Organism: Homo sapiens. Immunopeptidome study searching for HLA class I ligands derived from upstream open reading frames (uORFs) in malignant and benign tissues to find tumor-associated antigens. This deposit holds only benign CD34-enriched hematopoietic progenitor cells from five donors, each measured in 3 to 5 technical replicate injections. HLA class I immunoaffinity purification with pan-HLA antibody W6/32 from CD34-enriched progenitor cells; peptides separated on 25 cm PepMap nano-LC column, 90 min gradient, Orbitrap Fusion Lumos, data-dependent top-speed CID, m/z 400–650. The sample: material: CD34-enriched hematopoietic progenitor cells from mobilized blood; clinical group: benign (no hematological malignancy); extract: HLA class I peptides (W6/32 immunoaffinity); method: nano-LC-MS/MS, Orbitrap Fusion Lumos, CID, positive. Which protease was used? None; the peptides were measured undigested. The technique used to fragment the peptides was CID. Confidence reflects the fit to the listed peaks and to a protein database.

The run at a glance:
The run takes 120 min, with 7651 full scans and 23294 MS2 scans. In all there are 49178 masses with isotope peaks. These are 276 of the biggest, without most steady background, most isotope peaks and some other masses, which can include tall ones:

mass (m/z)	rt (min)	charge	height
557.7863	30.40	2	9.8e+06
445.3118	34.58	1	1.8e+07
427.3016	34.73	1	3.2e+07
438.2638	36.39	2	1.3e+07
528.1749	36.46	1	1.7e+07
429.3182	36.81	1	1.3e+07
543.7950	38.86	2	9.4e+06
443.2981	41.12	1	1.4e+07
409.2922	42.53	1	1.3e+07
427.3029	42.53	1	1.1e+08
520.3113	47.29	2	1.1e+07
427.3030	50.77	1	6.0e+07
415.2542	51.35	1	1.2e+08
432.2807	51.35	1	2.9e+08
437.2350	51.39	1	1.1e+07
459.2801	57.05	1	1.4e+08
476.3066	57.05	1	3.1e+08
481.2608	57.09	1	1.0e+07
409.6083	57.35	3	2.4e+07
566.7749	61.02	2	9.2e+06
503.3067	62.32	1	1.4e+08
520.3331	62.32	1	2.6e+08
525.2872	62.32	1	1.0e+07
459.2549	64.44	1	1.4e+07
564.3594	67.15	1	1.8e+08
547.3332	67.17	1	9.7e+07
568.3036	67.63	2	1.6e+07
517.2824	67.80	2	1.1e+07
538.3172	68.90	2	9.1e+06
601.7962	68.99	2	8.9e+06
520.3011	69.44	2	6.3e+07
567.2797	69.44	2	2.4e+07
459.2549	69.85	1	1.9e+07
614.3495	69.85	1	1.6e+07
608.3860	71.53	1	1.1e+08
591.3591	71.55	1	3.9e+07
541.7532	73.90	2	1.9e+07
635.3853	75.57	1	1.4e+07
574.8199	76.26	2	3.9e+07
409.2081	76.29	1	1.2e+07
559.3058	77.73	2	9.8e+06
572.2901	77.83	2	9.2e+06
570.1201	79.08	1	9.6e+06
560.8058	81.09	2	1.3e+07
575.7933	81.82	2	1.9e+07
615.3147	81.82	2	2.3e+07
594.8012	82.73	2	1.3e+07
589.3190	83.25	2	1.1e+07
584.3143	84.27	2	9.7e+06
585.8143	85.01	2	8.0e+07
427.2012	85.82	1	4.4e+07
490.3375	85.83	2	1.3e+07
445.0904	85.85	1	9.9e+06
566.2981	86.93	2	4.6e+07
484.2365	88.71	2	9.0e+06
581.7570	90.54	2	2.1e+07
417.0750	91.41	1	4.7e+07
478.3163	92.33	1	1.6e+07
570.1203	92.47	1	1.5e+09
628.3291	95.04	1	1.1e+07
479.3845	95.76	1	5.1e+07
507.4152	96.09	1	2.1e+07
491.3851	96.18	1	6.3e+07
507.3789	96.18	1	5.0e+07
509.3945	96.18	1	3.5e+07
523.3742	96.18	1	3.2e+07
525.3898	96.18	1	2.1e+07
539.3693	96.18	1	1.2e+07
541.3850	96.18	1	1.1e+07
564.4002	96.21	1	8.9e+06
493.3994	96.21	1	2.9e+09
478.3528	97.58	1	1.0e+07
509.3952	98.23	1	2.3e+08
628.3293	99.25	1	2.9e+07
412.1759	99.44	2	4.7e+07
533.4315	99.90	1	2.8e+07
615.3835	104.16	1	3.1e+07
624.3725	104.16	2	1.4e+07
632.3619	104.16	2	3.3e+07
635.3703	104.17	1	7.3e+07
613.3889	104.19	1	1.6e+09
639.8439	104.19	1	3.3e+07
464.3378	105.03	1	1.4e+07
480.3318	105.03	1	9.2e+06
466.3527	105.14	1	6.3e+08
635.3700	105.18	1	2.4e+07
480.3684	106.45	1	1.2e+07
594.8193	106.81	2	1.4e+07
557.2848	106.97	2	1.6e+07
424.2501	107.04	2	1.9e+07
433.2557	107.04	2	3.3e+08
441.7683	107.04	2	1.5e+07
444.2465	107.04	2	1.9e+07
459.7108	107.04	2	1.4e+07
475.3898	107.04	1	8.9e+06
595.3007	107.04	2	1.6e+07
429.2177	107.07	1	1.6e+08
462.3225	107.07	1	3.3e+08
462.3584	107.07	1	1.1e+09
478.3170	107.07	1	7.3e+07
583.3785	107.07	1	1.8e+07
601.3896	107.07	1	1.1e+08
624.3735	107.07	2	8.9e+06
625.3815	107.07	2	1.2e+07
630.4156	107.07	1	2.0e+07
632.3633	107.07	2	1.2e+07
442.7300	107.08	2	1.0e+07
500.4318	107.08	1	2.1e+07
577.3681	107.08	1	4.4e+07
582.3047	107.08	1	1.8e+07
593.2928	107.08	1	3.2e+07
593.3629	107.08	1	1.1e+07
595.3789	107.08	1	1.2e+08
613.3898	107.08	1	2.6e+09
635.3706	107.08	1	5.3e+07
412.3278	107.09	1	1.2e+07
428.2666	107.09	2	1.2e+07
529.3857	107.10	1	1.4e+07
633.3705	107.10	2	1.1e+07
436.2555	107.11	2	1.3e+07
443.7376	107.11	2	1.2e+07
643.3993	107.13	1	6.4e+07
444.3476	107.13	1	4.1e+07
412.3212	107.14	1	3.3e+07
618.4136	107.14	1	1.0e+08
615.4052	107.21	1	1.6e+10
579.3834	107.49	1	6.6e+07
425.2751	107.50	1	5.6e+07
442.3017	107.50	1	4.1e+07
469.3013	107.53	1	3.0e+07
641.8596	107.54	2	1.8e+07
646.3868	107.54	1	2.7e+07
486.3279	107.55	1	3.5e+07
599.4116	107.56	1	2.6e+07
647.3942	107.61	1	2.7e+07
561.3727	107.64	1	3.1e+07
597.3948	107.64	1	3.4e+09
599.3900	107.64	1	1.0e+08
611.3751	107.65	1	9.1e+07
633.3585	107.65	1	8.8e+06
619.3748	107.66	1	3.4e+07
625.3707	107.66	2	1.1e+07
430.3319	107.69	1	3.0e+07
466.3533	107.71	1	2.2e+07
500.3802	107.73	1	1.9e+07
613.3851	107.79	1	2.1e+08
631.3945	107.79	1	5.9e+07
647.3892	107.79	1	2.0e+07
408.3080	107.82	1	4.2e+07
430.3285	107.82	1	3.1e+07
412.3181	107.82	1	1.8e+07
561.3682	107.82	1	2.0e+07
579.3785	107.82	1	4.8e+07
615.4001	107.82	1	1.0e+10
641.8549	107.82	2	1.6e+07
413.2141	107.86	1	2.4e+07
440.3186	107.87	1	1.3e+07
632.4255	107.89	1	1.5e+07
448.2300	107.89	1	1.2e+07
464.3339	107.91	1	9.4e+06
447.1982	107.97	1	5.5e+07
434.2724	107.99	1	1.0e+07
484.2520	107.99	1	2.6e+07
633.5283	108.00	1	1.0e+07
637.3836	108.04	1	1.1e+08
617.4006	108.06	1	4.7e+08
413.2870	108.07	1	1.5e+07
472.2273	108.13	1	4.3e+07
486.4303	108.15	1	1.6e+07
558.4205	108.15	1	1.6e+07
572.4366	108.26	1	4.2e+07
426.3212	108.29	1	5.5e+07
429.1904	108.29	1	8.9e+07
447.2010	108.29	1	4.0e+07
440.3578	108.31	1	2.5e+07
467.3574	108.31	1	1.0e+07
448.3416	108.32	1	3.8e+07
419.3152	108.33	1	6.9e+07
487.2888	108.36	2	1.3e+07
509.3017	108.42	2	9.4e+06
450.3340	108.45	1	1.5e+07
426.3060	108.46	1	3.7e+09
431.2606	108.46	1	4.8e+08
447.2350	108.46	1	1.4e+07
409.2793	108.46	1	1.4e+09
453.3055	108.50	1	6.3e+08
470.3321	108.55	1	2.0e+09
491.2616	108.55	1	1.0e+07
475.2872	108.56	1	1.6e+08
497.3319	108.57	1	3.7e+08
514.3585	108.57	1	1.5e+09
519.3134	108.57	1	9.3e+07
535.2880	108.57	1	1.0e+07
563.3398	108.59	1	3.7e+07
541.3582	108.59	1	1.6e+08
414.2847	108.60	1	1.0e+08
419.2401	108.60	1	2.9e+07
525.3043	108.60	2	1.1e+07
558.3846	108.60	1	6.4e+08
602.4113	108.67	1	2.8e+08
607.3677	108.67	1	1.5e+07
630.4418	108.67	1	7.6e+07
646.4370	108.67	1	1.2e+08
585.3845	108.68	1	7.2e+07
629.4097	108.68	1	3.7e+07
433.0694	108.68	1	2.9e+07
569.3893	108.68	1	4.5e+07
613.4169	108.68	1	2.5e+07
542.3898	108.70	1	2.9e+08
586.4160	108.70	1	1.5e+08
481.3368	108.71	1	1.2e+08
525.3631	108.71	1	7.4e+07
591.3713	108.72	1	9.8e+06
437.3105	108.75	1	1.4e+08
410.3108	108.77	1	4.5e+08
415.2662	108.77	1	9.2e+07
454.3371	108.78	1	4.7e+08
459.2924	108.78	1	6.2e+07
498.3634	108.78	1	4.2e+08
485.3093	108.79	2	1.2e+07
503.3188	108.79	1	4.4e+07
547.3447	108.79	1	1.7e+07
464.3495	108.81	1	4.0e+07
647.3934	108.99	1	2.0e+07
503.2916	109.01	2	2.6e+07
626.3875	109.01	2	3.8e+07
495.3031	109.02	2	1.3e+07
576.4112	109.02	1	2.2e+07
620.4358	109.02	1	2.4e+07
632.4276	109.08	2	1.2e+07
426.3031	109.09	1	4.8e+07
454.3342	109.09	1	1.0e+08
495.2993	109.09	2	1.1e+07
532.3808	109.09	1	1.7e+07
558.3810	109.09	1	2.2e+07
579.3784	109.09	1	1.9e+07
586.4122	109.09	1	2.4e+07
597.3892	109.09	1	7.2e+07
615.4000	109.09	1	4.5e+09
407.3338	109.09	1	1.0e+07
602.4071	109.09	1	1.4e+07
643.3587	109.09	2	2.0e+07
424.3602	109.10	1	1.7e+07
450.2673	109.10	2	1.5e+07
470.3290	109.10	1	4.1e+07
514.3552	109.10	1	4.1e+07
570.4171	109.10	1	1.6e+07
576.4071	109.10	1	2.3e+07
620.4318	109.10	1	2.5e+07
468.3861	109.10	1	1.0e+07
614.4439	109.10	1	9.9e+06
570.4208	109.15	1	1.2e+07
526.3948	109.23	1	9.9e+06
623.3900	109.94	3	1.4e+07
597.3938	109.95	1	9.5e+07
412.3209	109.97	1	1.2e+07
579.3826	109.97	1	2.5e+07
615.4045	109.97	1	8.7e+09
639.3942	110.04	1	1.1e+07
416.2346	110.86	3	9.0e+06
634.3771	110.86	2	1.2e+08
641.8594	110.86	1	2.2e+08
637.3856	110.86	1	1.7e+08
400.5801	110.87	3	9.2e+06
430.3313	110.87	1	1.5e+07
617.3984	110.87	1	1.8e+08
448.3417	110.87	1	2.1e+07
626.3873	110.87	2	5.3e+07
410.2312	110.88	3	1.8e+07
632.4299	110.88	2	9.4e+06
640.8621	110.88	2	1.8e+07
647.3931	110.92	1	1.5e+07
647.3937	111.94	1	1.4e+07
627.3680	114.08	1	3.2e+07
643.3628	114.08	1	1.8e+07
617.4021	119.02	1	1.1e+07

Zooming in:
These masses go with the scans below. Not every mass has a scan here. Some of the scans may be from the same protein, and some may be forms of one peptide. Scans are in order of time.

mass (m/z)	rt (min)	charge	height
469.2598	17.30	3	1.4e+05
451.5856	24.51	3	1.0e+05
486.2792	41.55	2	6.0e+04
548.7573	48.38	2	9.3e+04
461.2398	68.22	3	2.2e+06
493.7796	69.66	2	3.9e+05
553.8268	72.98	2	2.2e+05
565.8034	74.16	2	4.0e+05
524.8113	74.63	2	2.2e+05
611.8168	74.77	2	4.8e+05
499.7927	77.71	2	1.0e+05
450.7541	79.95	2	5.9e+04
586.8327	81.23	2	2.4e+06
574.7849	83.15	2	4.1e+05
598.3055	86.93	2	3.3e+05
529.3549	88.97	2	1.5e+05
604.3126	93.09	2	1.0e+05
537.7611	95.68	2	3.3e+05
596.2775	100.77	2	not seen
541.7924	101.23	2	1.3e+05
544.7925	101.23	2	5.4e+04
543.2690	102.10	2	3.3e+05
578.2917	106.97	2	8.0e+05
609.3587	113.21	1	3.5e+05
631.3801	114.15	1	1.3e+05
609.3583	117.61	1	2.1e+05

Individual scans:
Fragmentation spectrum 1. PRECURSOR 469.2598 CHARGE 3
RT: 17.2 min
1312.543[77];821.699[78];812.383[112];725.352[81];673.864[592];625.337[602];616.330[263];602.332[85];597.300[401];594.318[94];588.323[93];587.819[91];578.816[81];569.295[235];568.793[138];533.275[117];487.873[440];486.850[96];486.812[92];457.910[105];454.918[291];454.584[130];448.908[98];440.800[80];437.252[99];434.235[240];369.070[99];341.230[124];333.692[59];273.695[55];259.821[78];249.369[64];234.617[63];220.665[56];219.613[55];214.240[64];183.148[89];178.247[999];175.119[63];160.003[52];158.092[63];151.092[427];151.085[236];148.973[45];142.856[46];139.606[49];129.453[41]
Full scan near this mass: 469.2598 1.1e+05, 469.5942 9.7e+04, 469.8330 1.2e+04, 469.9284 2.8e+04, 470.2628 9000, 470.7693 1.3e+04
Assignment: RLAPRSQYTTGR
Match probability: 0.99
Source protein: DNA replication licensing factor MCM7 (MCM7, P33993)
Fragment annotation: [(158.09, "y1-NH3"), (175.12, "y1"), (341.23, "b3"), (434.24, "y4"), (533.28, "y9^2"), (568.79, "y10^2"), (578.82, "b10-H2O^2"), (587.82, "b10^2"), (588.32, "b10^2 isotope"), (597.30, "y5"), (616.33, "b11^2"), (625.34, "y11^2"), (725.35, "y6"), (812.38, "y7")]

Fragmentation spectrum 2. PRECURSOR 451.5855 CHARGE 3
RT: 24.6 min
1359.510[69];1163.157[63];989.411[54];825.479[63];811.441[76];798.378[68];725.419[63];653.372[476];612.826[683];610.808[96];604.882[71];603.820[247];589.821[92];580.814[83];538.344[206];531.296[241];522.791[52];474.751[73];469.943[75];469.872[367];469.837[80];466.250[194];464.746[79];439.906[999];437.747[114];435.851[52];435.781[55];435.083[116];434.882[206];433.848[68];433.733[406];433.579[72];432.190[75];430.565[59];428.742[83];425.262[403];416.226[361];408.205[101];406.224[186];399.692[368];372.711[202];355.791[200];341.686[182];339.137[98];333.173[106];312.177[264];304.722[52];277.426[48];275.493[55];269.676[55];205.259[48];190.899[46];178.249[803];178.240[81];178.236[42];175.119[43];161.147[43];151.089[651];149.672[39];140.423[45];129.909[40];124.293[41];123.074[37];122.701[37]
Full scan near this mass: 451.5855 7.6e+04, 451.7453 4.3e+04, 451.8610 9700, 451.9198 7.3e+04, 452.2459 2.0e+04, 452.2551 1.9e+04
Assignment: KYIHSADIIHR
Match probability: 0.99
Source protein: Mitogen-activated protein kinase 14 (MAPK14, Q16539)
Fragment annotation: [(175.12, "y1"), (269.68, "y4^2"), (312.18, "y2"), (341.69, "b6-H2O^2"), (399.69, "b7-NH3^2"), (406.22, "y7^2"), (408.21, "b7^2"), (425.26, "y3"), (464.75, "b8^2"), (474.75, "y8^2"), (531.30, "y9^2"), (538.34, "y4"), (580.81, "b10-H2O^2"), (589.82, "b10^2"), (603.82, "y10-H2O^2"), (612.83, "y10^2"), (653.37, "y5"), (798.38, "b7-NH3"), (811.44, "y7")]

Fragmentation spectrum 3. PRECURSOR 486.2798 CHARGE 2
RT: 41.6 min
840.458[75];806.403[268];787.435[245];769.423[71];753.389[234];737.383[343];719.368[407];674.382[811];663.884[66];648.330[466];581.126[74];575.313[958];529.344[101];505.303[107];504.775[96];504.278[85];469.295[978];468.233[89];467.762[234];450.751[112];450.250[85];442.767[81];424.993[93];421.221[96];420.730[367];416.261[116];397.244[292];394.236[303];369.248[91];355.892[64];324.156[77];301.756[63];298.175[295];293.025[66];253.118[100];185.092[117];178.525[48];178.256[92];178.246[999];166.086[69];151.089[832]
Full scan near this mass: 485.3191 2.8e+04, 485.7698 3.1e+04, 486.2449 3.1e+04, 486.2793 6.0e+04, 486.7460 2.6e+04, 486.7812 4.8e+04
Assignment: SPIVARTDL
Match probability: 0.99
Source protein: WD repeat-containing protein 44 (WDR44, Q5JSH3)
Fragment annotation: [(185.09, "b2"), (298.18, "b3"), (369.25, "a4"), (394.24, "y7^2"), (397.24, "b4"), (420.73, "b8^2"), (442.77, "y8^2"), (504.28, "y4"), (575.31, "y5"), (674.38, "y6"), (840.46, "b8")]

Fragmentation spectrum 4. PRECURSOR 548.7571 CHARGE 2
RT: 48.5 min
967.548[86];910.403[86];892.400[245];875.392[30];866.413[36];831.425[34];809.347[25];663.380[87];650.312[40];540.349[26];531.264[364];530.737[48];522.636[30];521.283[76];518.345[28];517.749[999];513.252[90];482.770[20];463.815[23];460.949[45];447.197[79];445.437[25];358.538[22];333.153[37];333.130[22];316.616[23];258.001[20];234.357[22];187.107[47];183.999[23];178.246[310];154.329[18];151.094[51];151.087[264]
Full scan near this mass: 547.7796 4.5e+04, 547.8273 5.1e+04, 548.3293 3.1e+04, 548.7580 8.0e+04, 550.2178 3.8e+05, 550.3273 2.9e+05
Assignment: VYNTATNQW
Match probability: 0.90
Source protein: Host cell factor 1 (HCFC1, P51610) (or a close relative)
Fragment annotation: [(333.15, "y2"), (447.20, "y3"), (531.26, "b5-H2O"), (650.31, "b6"), (875.39, "b8-NH3"), (892.40, "b8")]

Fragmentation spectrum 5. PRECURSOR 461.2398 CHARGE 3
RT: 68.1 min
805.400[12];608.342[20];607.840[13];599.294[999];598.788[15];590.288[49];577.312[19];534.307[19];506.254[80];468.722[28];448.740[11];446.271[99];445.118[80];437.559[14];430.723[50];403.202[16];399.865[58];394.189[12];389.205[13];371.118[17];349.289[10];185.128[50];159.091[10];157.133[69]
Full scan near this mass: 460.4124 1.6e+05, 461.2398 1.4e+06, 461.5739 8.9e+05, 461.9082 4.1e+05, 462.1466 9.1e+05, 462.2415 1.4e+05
Assignment: ALWDRYMGTLR
Match probability: 0.99
Source protein: Acidic fibroblast growth factor intracellular-binding protein (FIBP, O43427)
Fragment annotation: [(157.13, "a2"), (159.09, "Imm-W"), (185.13, "b2"), (399.87, "y9^3"), (403.20, "b6^2"), (437.56, "y10^3"), (446.27, "y4"), (448.74, "y7^2"), (468.72, "b7^2"), (506.25, "y8^2"), (577.31, "y5"), (590.29, "y9-H2O^2"), (599.29, "y9^2"), (805.40, "b6")]

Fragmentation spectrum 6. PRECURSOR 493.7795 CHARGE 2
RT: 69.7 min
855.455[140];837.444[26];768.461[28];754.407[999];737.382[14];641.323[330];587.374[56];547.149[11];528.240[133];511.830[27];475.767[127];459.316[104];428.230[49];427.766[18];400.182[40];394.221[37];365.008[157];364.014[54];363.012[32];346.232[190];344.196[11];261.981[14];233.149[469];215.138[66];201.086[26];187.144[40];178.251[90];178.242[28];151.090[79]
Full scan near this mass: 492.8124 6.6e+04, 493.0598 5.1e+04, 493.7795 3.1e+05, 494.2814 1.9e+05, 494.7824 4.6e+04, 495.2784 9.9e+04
Assignment: AEAQQLITI
Match probability: 0.99
Source protein: Coatomer subunit alpha (COPA, P53621)
Fragment annotation: [(201.09, "b2"), (215.14, "y2-H2O"), (233.15, "y2"), (346.23, "y3"), (400.18, "b4"), (459.32, "y4"), (528.24, "b5"), (587.37, "y5"), (641.32, "b6"), (737.38, "b7-NH3"), (754.41, "b7"), (768.46, "y7-H2O"), (837.44, "b8-H2O"), (855.46, "b8")]

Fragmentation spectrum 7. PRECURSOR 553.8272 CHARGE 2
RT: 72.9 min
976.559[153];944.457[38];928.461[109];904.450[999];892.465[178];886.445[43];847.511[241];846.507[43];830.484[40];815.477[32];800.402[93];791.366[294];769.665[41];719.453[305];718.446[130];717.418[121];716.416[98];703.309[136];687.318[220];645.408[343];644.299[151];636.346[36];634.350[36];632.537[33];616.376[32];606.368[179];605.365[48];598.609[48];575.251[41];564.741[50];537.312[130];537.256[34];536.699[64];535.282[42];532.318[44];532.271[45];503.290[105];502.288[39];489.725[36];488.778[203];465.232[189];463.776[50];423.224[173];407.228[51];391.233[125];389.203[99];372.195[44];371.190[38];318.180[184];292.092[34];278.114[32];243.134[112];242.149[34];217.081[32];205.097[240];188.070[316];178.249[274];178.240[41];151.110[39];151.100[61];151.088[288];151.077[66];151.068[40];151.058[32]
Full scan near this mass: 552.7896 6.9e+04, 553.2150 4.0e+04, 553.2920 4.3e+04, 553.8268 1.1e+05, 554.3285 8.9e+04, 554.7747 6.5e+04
Assignment: KYVTLLQEL
Match probability: 0.90
Source protein: Rho guanine nucleotide exchange factor 6 (ARHGEF6, Q15052)
Fragment annotation: [(243.13, "y2-H2O"), (371.19, "y3-H2O"), (389.20, "y3"), (391.23, "b3"), (502.29, "y4"), (605.37, "b5"), (716.42, "y6"), (718.45, "b6"), (815.48, "y7"), (846.51, "b7")]

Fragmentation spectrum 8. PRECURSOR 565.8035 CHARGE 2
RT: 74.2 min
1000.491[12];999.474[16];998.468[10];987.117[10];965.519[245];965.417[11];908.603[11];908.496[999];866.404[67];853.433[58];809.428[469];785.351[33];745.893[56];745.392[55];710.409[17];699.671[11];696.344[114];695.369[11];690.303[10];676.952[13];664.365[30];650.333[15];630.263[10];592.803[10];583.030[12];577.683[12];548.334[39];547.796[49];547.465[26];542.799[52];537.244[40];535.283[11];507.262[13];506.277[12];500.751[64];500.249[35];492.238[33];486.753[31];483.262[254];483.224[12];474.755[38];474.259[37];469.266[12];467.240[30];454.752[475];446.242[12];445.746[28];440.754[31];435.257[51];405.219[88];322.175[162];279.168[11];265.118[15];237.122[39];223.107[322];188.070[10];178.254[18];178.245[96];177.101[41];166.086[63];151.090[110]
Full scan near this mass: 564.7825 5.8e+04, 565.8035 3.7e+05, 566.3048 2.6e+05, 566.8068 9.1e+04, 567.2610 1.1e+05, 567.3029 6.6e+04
Assignment: RYFTQIVGF
Match probability: 0.99
Source protein: Exocyst complex component 6 (EXOC6, Q8TAG9)
Fragment annotation: [(166.09, "y1"), (223.11, "y2"), (322.18, "y3"), (405.22, "b6^2"), (435.26, "y4"), (445.75, "b7-H2O^2"), (446.24, "b7-NH3^2"), (454.75, "b7^2"), (467.24, "b3"), (474.26, "b8-H2O^2"), (483.26, "b8^2"), (664.37, "y6"), (696.34, "b5"), (809.43, "b6"), (908.50, "b7"), (965.52, "b8")]

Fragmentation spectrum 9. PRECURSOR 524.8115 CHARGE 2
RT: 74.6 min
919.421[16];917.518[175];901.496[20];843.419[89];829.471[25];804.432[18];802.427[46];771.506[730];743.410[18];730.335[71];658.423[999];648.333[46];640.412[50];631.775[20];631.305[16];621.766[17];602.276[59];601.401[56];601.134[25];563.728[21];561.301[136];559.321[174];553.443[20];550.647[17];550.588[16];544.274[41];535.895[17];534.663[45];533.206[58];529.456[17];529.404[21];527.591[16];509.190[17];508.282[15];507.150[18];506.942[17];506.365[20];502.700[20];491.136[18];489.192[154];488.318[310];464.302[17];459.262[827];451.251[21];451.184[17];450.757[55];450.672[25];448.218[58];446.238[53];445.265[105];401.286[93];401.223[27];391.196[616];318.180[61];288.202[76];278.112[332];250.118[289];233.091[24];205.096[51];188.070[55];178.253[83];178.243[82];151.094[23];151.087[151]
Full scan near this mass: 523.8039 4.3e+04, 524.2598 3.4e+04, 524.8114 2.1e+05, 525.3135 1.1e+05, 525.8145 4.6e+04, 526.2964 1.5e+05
Assignment: NYIGISLRI
Match probability: 0.99
Source protein: DnaJ homolog subfamily C member 13 (DNAJC13, O75165)
Fragment annotation: [(250.12, "a2"), (278.11, "b2"), (288.20, "y2"), (391.20, "b3"), (401.29, "y3"), (448.22, "b4"), (459.26, "b8^2"), (488.32, "y4"), (544.27, "b5-NH3"), (561.30, "b5"), (601.40, "y5"), (631.31, "b6-NH3"), (640.41, "y6-H2O"), (648.33, "b6"), (658.42, "y6"), (743.41, "b7-H2O"), (771.51, "y7"), (917.52, "b8")]
Probably mixed in: SEQGSLQLW/2 at m/z 524.26, with y1 205.10, y2 318.18, y3 446.24, b5 489.19, y4 559.32, b6 602.28, b7 730.34, b8 843.42

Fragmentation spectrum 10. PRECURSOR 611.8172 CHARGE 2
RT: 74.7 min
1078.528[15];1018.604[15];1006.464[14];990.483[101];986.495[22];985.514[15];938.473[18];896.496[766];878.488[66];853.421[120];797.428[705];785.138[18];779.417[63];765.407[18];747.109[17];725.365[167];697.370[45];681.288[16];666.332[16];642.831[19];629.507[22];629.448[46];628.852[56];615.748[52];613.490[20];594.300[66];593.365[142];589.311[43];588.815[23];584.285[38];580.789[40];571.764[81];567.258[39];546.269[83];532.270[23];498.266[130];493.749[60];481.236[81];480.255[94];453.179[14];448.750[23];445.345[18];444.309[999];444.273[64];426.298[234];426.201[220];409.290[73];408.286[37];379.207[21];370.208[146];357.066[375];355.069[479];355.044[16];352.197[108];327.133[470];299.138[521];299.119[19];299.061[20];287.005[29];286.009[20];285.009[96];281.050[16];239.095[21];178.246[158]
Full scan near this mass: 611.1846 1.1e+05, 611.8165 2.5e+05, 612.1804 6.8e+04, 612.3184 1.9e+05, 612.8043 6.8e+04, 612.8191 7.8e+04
Assignment: YYVWLQHTL
Match probability: 0.99
Source protein: CASP8 and FADD-like apoptosis regulator (CFLAR, O15519)
Fragment annotation: [(299.14, "a2"), (327.13, "b2"), (352.20, "y3-H2O"), (370.21, "y3"), (379.21, "internal-LQH"), (426.20, "b3"), (448.75, "y7^2"), (480.26, "y4-H2O"), (481.24, "y4-NH3"), (498.27, "y4"), (546.27, "b8^2"), (697.37, "a5"), (725.37, "b5"), (779.42, "y6-H2O"), (797.43, "y6"), (853.42, "b6"), (878.49, "y7-H2O"), (896.50, "y7"), (990.48, "b7")]

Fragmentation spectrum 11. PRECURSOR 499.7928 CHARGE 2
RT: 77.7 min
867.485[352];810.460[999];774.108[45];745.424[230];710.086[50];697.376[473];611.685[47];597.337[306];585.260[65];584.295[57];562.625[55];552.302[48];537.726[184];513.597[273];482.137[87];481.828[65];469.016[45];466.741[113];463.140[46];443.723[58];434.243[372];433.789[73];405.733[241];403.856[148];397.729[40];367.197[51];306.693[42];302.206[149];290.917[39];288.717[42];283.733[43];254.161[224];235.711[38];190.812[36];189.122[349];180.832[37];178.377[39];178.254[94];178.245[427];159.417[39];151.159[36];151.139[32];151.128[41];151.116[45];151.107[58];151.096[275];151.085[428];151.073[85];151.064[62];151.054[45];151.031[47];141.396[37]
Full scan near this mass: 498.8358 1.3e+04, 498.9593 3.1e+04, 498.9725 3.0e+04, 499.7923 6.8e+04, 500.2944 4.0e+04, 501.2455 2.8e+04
Assignment: RPWGSLLGL
Match probability: 0.99
Source protein: Torsin-2A (TOR2A, Q5JU69)
Fragment annotation: [(189.12, "y2"), (254.16, "b2"), (302.21, "y3"), (405.73, "b7^2"), (434.24, "b8^2"), (584.30, "b5"), (697.38, "b6"), (745.42, "y7"), (810.46, "b7"), (867.49, "b8")]

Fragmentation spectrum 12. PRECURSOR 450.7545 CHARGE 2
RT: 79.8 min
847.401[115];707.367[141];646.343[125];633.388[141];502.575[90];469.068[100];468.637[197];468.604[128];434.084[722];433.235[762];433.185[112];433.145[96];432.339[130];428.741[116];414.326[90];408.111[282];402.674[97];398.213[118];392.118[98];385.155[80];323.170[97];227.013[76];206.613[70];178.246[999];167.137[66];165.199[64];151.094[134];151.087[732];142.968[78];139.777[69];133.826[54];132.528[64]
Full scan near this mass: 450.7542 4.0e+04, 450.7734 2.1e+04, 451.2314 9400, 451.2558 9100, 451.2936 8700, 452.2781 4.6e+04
Assignment: none found

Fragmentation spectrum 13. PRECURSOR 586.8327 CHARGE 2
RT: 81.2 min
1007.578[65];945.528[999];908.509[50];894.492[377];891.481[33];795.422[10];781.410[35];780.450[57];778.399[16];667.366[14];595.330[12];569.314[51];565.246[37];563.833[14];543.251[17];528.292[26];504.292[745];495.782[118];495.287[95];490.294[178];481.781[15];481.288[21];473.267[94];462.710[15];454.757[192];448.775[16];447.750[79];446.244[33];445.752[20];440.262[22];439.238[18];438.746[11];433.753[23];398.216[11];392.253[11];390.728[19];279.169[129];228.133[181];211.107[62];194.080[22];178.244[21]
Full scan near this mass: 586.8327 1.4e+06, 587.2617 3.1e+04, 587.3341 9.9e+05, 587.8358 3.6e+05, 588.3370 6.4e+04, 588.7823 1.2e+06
Assignment: VQPRNWLLF
Match probability: 0.99
Source protein: Mitochondrial pyruvate carrier 1 (MPC1, Q9Y5U8)
Fragment annotation: [(211.11, "b2-NH3"), (228.13, "b2"), (279.17, "y2"), (392.25, "y3"), (438.75, "b7-H2O^2"), (439.24, "b7-NH3^2"), (447.75, "b7^2"), (473.27, "y7^2"), (481.29, "b4"), (495.29, "b8-H2O^2"), (495.78, "b8-NH3^2"), (504.29, "b8^2"), (595.33, "b5"), (667.37, "internal-PRNWL"), (780.45, "internal-PRNWLL"), (781.41, "b6"), (894.49, "b7"), (945.53, "y7"), (1007.58, "b8")]

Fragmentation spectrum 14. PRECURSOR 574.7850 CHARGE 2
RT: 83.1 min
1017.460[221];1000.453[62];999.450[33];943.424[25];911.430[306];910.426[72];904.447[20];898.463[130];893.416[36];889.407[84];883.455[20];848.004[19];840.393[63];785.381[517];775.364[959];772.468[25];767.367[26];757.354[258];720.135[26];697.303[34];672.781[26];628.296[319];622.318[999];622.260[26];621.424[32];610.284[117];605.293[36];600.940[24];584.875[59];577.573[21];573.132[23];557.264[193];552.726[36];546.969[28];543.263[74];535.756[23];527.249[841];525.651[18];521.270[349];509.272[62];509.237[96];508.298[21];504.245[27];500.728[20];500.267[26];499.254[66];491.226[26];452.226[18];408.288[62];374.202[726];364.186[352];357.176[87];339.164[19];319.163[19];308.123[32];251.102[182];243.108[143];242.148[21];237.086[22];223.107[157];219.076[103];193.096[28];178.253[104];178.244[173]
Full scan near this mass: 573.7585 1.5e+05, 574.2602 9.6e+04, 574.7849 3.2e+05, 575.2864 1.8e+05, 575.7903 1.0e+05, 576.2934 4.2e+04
Assignment: SYIYTFNQL
Match probability: 0.99
Source protein: E3 ubiquitin-protein ligase TRIM58 (TRIM58, Q8NG06)
Fragment annotation: [(223.11, "a2"), (242.15, "y2-H2O"), (243.11, "internal-NQ"), (251.10, "b2"), (357.18, "y3-NH3"), (364.19, "b3"), (374.20, "y3"), (491.23, "internal-TFNQ"), (499.25, "a4"), (504.25, "y4-NH3"), (509.24, "b4-H2O"), (521.27, "y4"), (527.25, "b4"), (605.29, "y5-NH3"), (610.28, "b5-H2O"), (622.32, "y5"), (628.30, "b5"), (757.35, "b6-H2O"), (767.37, "y6-H2O"), (775.36, "b6"), (785.38, "y6"), (889.41, "b7"), (898.46, "y7"), (999.45, "b8-H2O"), (1017.46, "b8")]

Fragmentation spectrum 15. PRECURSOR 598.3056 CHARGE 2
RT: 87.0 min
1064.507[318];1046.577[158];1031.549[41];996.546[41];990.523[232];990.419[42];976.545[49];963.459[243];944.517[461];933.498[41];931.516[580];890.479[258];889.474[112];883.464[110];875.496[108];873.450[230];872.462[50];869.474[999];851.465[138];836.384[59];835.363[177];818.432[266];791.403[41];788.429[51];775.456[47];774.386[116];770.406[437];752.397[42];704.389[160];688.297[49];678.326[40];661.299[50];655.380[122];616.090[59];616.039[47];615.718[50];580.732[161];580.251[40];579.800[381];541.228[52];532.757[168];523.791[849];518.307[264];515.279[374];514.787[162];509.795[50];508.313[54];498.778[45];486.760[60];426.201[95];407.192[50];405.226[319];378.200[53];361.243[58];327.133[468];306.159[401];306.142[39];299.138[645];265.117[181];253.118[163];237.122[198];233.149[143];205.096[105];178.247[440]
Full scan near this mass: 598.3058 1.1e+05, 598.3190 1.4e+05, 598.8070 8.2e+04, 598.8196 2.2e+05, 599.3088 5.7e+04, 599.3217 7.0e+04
Assignment: YYVDFFKTL
Match probability: 0.99
Source protein: Transmembrane protein 128 (TMEM128, Q5BJH2)
Fragment annotation: [(233.15, "y2"), (299.14, "a2"), (327.13, "b2"), (361.24, "y3"), (426.20, "b3"), (508.31, "y4"), (532.76, "b8^2"), (541.23, "b4"), (655.38, "y5"), (688.30, "b5"), (752.40, "y6-H2O"), (770.41, "y6"), (835.36, "b6"), (851.47, "y7-H2O"), (869.47, "y7"), (963.46, "b7"), (1064.51, "b8")]
Probably mixed in: TYLNWLVRM/2 at m/z 598.32, with b2 265.12, y2 306.16, b3 378.20, y3 405.23, y4 518.31, b5 678.33, y5 704.39, b6 791.40, y6 818.43, b7 890.48, y7 931.52, b8 1046.58

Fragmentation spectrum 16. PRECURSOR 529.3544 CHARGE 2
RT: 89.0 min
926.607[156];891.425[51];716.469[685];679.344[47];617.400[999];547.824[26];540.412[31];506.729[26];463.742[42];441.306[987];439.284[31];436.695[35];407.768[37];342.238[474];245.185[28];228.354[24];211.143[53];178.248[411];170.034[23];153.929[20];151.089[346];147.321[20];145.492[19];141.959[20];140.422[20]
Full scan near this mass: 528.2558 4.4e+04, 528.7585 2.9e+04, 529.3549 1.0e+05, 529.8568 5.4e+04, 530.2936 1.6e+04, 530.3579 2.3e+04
Assignment: KYILVVPLI
Match probability: 0.99
Source protein: Telomerase-binding protein EST1A (SMG6, Q86US8)
Fragment annotation: [(211.14, "internal-PL"), (245.19, "y2"), (342.24, "y3"), (441.31, "y4"), (617.40, "b5"), (716.47, "b6"), (926.61, "b8")]

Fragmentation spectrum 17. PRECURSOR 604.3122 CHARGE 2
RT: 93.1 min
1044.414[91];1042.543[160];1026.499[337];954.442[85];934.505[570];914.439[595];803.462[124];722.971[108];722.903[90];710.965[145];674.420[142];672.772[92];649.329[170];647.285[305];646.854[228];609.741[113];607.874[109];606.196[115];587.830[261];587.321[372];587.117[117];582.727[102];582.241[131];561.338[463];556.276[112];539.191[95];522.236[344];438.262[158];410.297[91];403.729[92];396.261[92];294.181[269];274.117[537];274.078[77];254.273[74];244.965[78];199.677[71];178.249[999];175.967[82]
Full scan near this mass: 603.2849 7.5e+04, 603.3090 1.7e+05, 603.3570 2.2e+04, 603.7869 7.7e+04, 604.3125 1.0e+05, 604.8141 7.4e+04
Assignment: SWMELPGLKF
Match probability: 0.99
Source protein: Oxidative stress-induced growth inhibitor 2 (OSGIN2, Q9Y236)
Fragment annotation: [(274.12, "b2"), (294.18, "y2"), (396.26, "internal-PGLK"), (561.34, "y5"), (647.29, "b5"), (674.42, "y6"), (803.46, "y7"), (914.44, "b8"), (934.51, "y8"), (1042.54, "b9")]

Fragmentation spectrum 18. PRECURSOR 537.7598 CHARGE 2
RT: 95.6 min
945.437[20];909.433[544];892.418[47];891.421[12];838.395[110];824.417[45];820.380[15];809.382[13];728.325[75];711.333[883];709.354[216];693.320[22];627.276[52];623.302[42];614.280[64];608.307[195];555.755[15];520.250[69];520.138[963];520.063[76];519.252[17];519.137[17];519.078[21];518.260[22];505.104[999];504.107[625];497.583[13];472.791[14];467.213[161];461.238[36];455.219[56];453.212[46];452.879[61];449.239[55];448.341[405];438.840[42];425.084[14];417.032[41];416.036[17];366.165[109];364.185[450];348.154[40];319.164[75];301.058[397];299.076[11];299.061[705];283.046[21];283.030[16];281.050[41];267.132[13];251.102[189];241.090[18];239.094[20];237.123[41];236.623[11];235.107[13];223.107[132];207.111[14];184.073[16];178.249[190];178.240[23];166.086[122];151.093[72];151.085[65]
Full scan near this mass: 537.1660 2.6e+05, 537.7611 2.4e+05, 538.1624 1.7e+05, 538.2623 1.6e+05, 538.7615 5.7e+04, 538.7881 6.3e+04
Assignment: SYLPFTEAF
Match probability: 0.99
Source protein: Selenoprotein N (SELENON, Q9NZV5)
Fragment annotation: [(166.09, "y1"), (223.11, "a2"), (237.12, "y2"), (251.10, "b2"), (348.15, "y3-H2O"), (364.19, "b3"), (366.17, "y3"), (461.24, "b4"), (467.21, "y4"), (608.31, "b5"), (614.28, "y5"), (693.32, "y6-H2O"), (709.35, "b6"), (711.33, "y6"), (820.38, "b7-H2O"), (824.42, "y7"), (838.40, "b7"), (891.42, "b8-H2O"), (909.43, "b8")]

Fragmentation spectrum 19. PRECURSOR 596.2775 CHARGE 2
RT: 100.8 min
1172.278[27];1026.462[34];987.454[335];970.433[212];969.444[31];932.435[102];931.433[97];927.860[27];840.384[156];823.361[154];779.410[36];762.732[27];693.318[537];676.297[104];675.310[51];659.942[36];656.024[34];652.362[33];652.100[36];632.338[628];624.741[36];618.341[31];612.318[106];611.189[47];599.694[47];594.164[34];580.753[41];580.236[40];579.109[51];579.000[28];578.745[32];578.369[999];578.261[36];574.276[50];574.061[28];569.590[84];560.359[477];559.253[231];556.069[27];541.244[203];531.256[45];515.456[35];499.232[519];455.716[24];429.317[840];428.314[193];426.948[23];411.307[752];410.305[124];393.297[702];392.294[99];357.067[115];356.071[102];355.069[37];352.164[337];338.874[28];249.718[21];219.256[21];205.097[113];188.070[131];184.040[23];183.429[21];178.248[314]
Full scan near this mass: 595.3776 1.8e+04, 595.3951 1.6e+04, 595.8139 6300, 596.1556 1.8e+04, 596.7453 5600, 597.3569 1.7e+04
Assignment: TYNSNLFFW
Match probability: 0.99
Source protein: Probable serine carboxypeptidase CPVL (CPVL, Q9H3G5)
Fragment annotation: [(205.10, "y1"), (352.16, "y2"), (499.23, "y3"), (580.24, "b5"), (612.32, "y4"), (675.31, "b6-H2O"), (676.30, "b6-NH3"), (693.32, "b6"), (823.36, "b7-NH3"), (840.38, "b7"), (969.44, "b8-H2O"), (970.43, "b8-NH3"), (987.45, "b8")]
Probably mixed in: FYTFPFQQL/2 at m/z 595.80, with b4 559.25, y5 632.34, y6 779.41, b7 931.43

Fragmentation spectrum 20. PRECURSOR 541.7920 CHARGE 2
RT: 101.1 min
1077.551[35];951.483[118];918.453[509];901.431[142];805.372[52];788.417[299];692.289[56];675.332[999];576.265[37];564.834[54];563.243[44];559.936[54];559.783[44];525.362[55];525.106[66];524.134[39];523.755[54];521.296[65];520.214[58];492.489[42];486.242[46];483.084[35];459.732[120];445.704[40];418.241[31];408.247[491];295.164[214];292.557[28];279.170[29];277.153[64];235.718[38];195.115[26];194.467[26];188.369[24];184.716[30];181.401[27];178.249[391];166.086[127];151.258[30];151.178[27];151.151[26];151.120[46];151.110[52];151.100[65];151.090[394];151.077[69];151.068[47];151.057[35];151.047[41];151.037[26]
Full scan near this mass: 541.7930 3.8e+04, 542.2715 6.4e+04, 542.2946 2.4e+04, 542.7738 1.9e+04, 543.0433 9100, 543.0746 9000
Assignment: SYDPLVIYL
Match probability: 0.99
Source protein: Tubulin polyglutamylase TTLL5 (TTLL5, Q6EMB2)
Fragment annotation: [(277.15, "y2-H2O"), (295.16, "y2"), (408.25, "y3"), (576.27, "b5"), (675.33, "b6"), (788.42, "b7"), (951.48, "b8")]
Probably mixed in: NYGDIELLF/2 at m/z 542.27, with y1 166.09, y2 279.17, y4 521.30, b5 563.24, b6 692.29, b7 805.37, b8 918.45

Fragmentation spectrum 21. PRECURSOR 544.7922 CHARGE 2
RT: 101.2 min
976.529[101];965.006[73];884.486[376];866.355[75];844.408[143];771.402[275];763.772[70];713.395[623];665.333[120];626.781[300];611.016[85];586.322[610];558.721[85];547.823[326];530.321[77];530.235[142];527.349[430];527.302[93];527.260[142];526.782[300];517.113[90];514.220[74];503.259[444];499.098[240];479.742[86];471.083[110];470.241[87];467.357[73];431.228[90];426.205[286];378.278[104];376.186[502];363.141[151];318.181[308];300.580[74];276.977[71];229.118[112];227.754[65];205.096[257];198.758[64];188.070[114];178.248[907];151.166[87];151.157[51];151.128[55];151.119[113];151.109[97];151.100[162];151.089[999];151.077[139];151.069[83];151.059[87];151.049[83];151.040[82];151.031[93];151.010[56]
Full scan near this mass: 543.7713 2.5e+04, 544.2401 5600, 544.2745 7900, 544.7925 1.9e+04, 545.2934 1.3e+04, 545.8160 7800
Assignment: VEFPIGQIW
Match probability: 0.99
Source protein: von Willebrand factor C and EGF domain-containing protein (VWCE, Q96DN2)
Fragment annotation: [(205.10, "y1"), (229.12, "b2"), (318.18, "y2"), (376.19, "b3"), (503.26, "y4"), (586.32, "b5"), (713.40, "y6"), (771.40, "b7"), (884.49, "b8")]

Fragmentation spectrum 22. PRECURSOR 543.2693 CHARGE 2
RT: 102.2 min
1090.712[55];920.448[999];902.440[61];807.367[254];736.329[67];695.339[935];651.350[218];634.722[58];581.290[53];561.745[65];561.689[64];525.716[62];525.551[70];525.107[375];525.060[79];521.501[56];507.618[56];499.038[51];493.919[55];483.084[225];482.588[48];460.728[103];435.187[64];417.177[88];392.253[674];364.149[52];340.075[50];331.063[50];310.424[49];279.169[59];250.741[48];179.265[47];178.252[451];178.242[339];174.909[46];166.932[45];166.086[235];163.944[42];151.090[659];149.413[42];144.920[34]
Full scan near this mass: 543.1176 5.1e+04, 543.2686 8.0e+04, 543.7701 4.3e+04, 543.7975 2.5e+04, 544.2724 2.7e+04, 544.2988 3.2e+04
Assignment: EYAAGPFALF
Match probability: 0.99
Source protein: NADH-ubiquinone oxidoreductase chain 1 (MT-ND1, P03886)
Fragment annotation: [(166.09, "y1"), (279.17, "y2"), (364.15, "b3"), (417.18, "b4-H2O"), (435.19, "b4"), (651.35, "y6"), (736.33, "b7"), (807.37, "b8"), (902.44, "b9-H2O"), (920.45, "b9")]

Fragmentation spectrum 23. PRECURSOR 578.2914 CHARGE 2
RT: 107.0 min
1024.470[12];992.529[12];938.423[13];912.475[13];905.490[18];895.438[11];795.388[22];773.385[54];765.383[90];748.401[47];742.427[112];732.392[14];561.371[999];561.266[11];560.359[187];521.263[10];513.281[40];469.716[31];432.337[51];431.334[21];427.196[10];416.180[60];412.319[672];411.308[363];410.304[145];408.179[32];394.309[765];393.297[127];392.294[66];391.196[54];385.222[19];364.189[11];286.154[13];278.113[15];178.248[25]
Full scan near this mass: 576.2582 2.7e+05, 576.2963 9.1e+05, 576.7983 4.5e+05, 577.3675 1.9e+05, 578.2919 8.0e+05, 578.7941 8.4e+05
Assignment: NYLPFIM[Oxidation]EL
Match probability: 0.90
Source protein: Ubiquitin carboxyl-terminal hydrolase isozyme L5 (UCHL5, Q9Y5K5)
Fragment annotation: [(278.11, "b2"), (391.20, "b3"), (408.18, "y3"), (521.26, "y4"), (748.40, "b6"), (765.38, "y6"), (895.44, "b7"), (1024.47, "b8")]

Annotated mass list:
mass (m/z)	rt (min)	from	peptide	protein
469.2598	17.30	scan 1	RLAPRSQYTTGR	MCM7
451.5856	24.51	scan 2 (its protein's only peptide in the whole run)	KYIHSADIIHR	MAPK14 (rests on one peptide)
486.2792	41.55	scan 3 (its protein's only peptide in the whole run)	SPIVARTDL	WDR44 (rests on one peptide)
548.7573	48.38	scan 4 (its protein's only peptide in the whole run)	VYNTATNQW	HCFC1 (or a close relative) (rests on one peptide)
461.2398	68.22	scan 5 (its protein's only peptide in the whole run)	ALWDRYMGTLR	FIBP (rests on one peptide)
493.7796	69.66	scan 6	AEAQQLITI	COPA
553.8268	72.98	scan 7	KYVTLLQEL	ARHGEF6
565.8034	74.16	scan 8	RYFTQIVGF	EXOC6
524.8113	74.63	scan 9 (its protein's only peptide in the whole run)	NYIGISLRI	DNAJC13 (rests on one peptide)
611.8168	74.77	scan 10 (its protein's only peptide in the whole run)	YYVWLQHTL	CFLAR (rests on one peptide)
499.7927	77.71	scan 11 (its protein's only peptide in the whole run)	RPWGSLLGL	TOR2A (rests on one peptide)
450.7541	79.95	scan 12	no label	-
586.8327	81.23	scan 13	VQPRNWLLF	MPC1
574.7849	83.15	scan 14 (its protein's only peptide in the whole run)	SYIYTFNQL	TRIM58 (rests on one peptide)
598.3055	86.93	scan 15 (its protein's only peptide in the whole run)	YYVDFFKTL	TMEM128 (rests on one peptide)
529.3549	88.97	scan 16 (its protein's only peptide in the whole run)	KYILVVPLI	SMG6 (rests on one peptide)
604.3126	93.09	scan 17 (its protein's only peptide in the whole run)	SWMELPGLKF	OSGIN2 (rests on one peptide)
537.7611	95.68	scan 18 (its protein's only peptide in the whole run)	SYLPFTEAF	SELENON (rests on one peptide)
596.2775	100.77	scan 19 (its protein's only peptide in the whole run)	TYNSNLFFW	CPVL (rests on one peptide)
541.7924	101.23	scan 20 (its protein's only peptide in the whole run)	SYDPLVIYL	TTLL5 (rests on one peptide)
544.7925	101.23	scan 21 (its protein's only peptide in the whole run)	VEFPIGQIW	VWCE (rests on one peptide)
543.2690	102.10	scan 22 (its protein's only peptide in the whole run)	EYAAGPFALF	MT-ND1 (rests on one peptide)
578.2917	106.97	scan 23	NYLPFIM[Oxidation]EL	UCHL5
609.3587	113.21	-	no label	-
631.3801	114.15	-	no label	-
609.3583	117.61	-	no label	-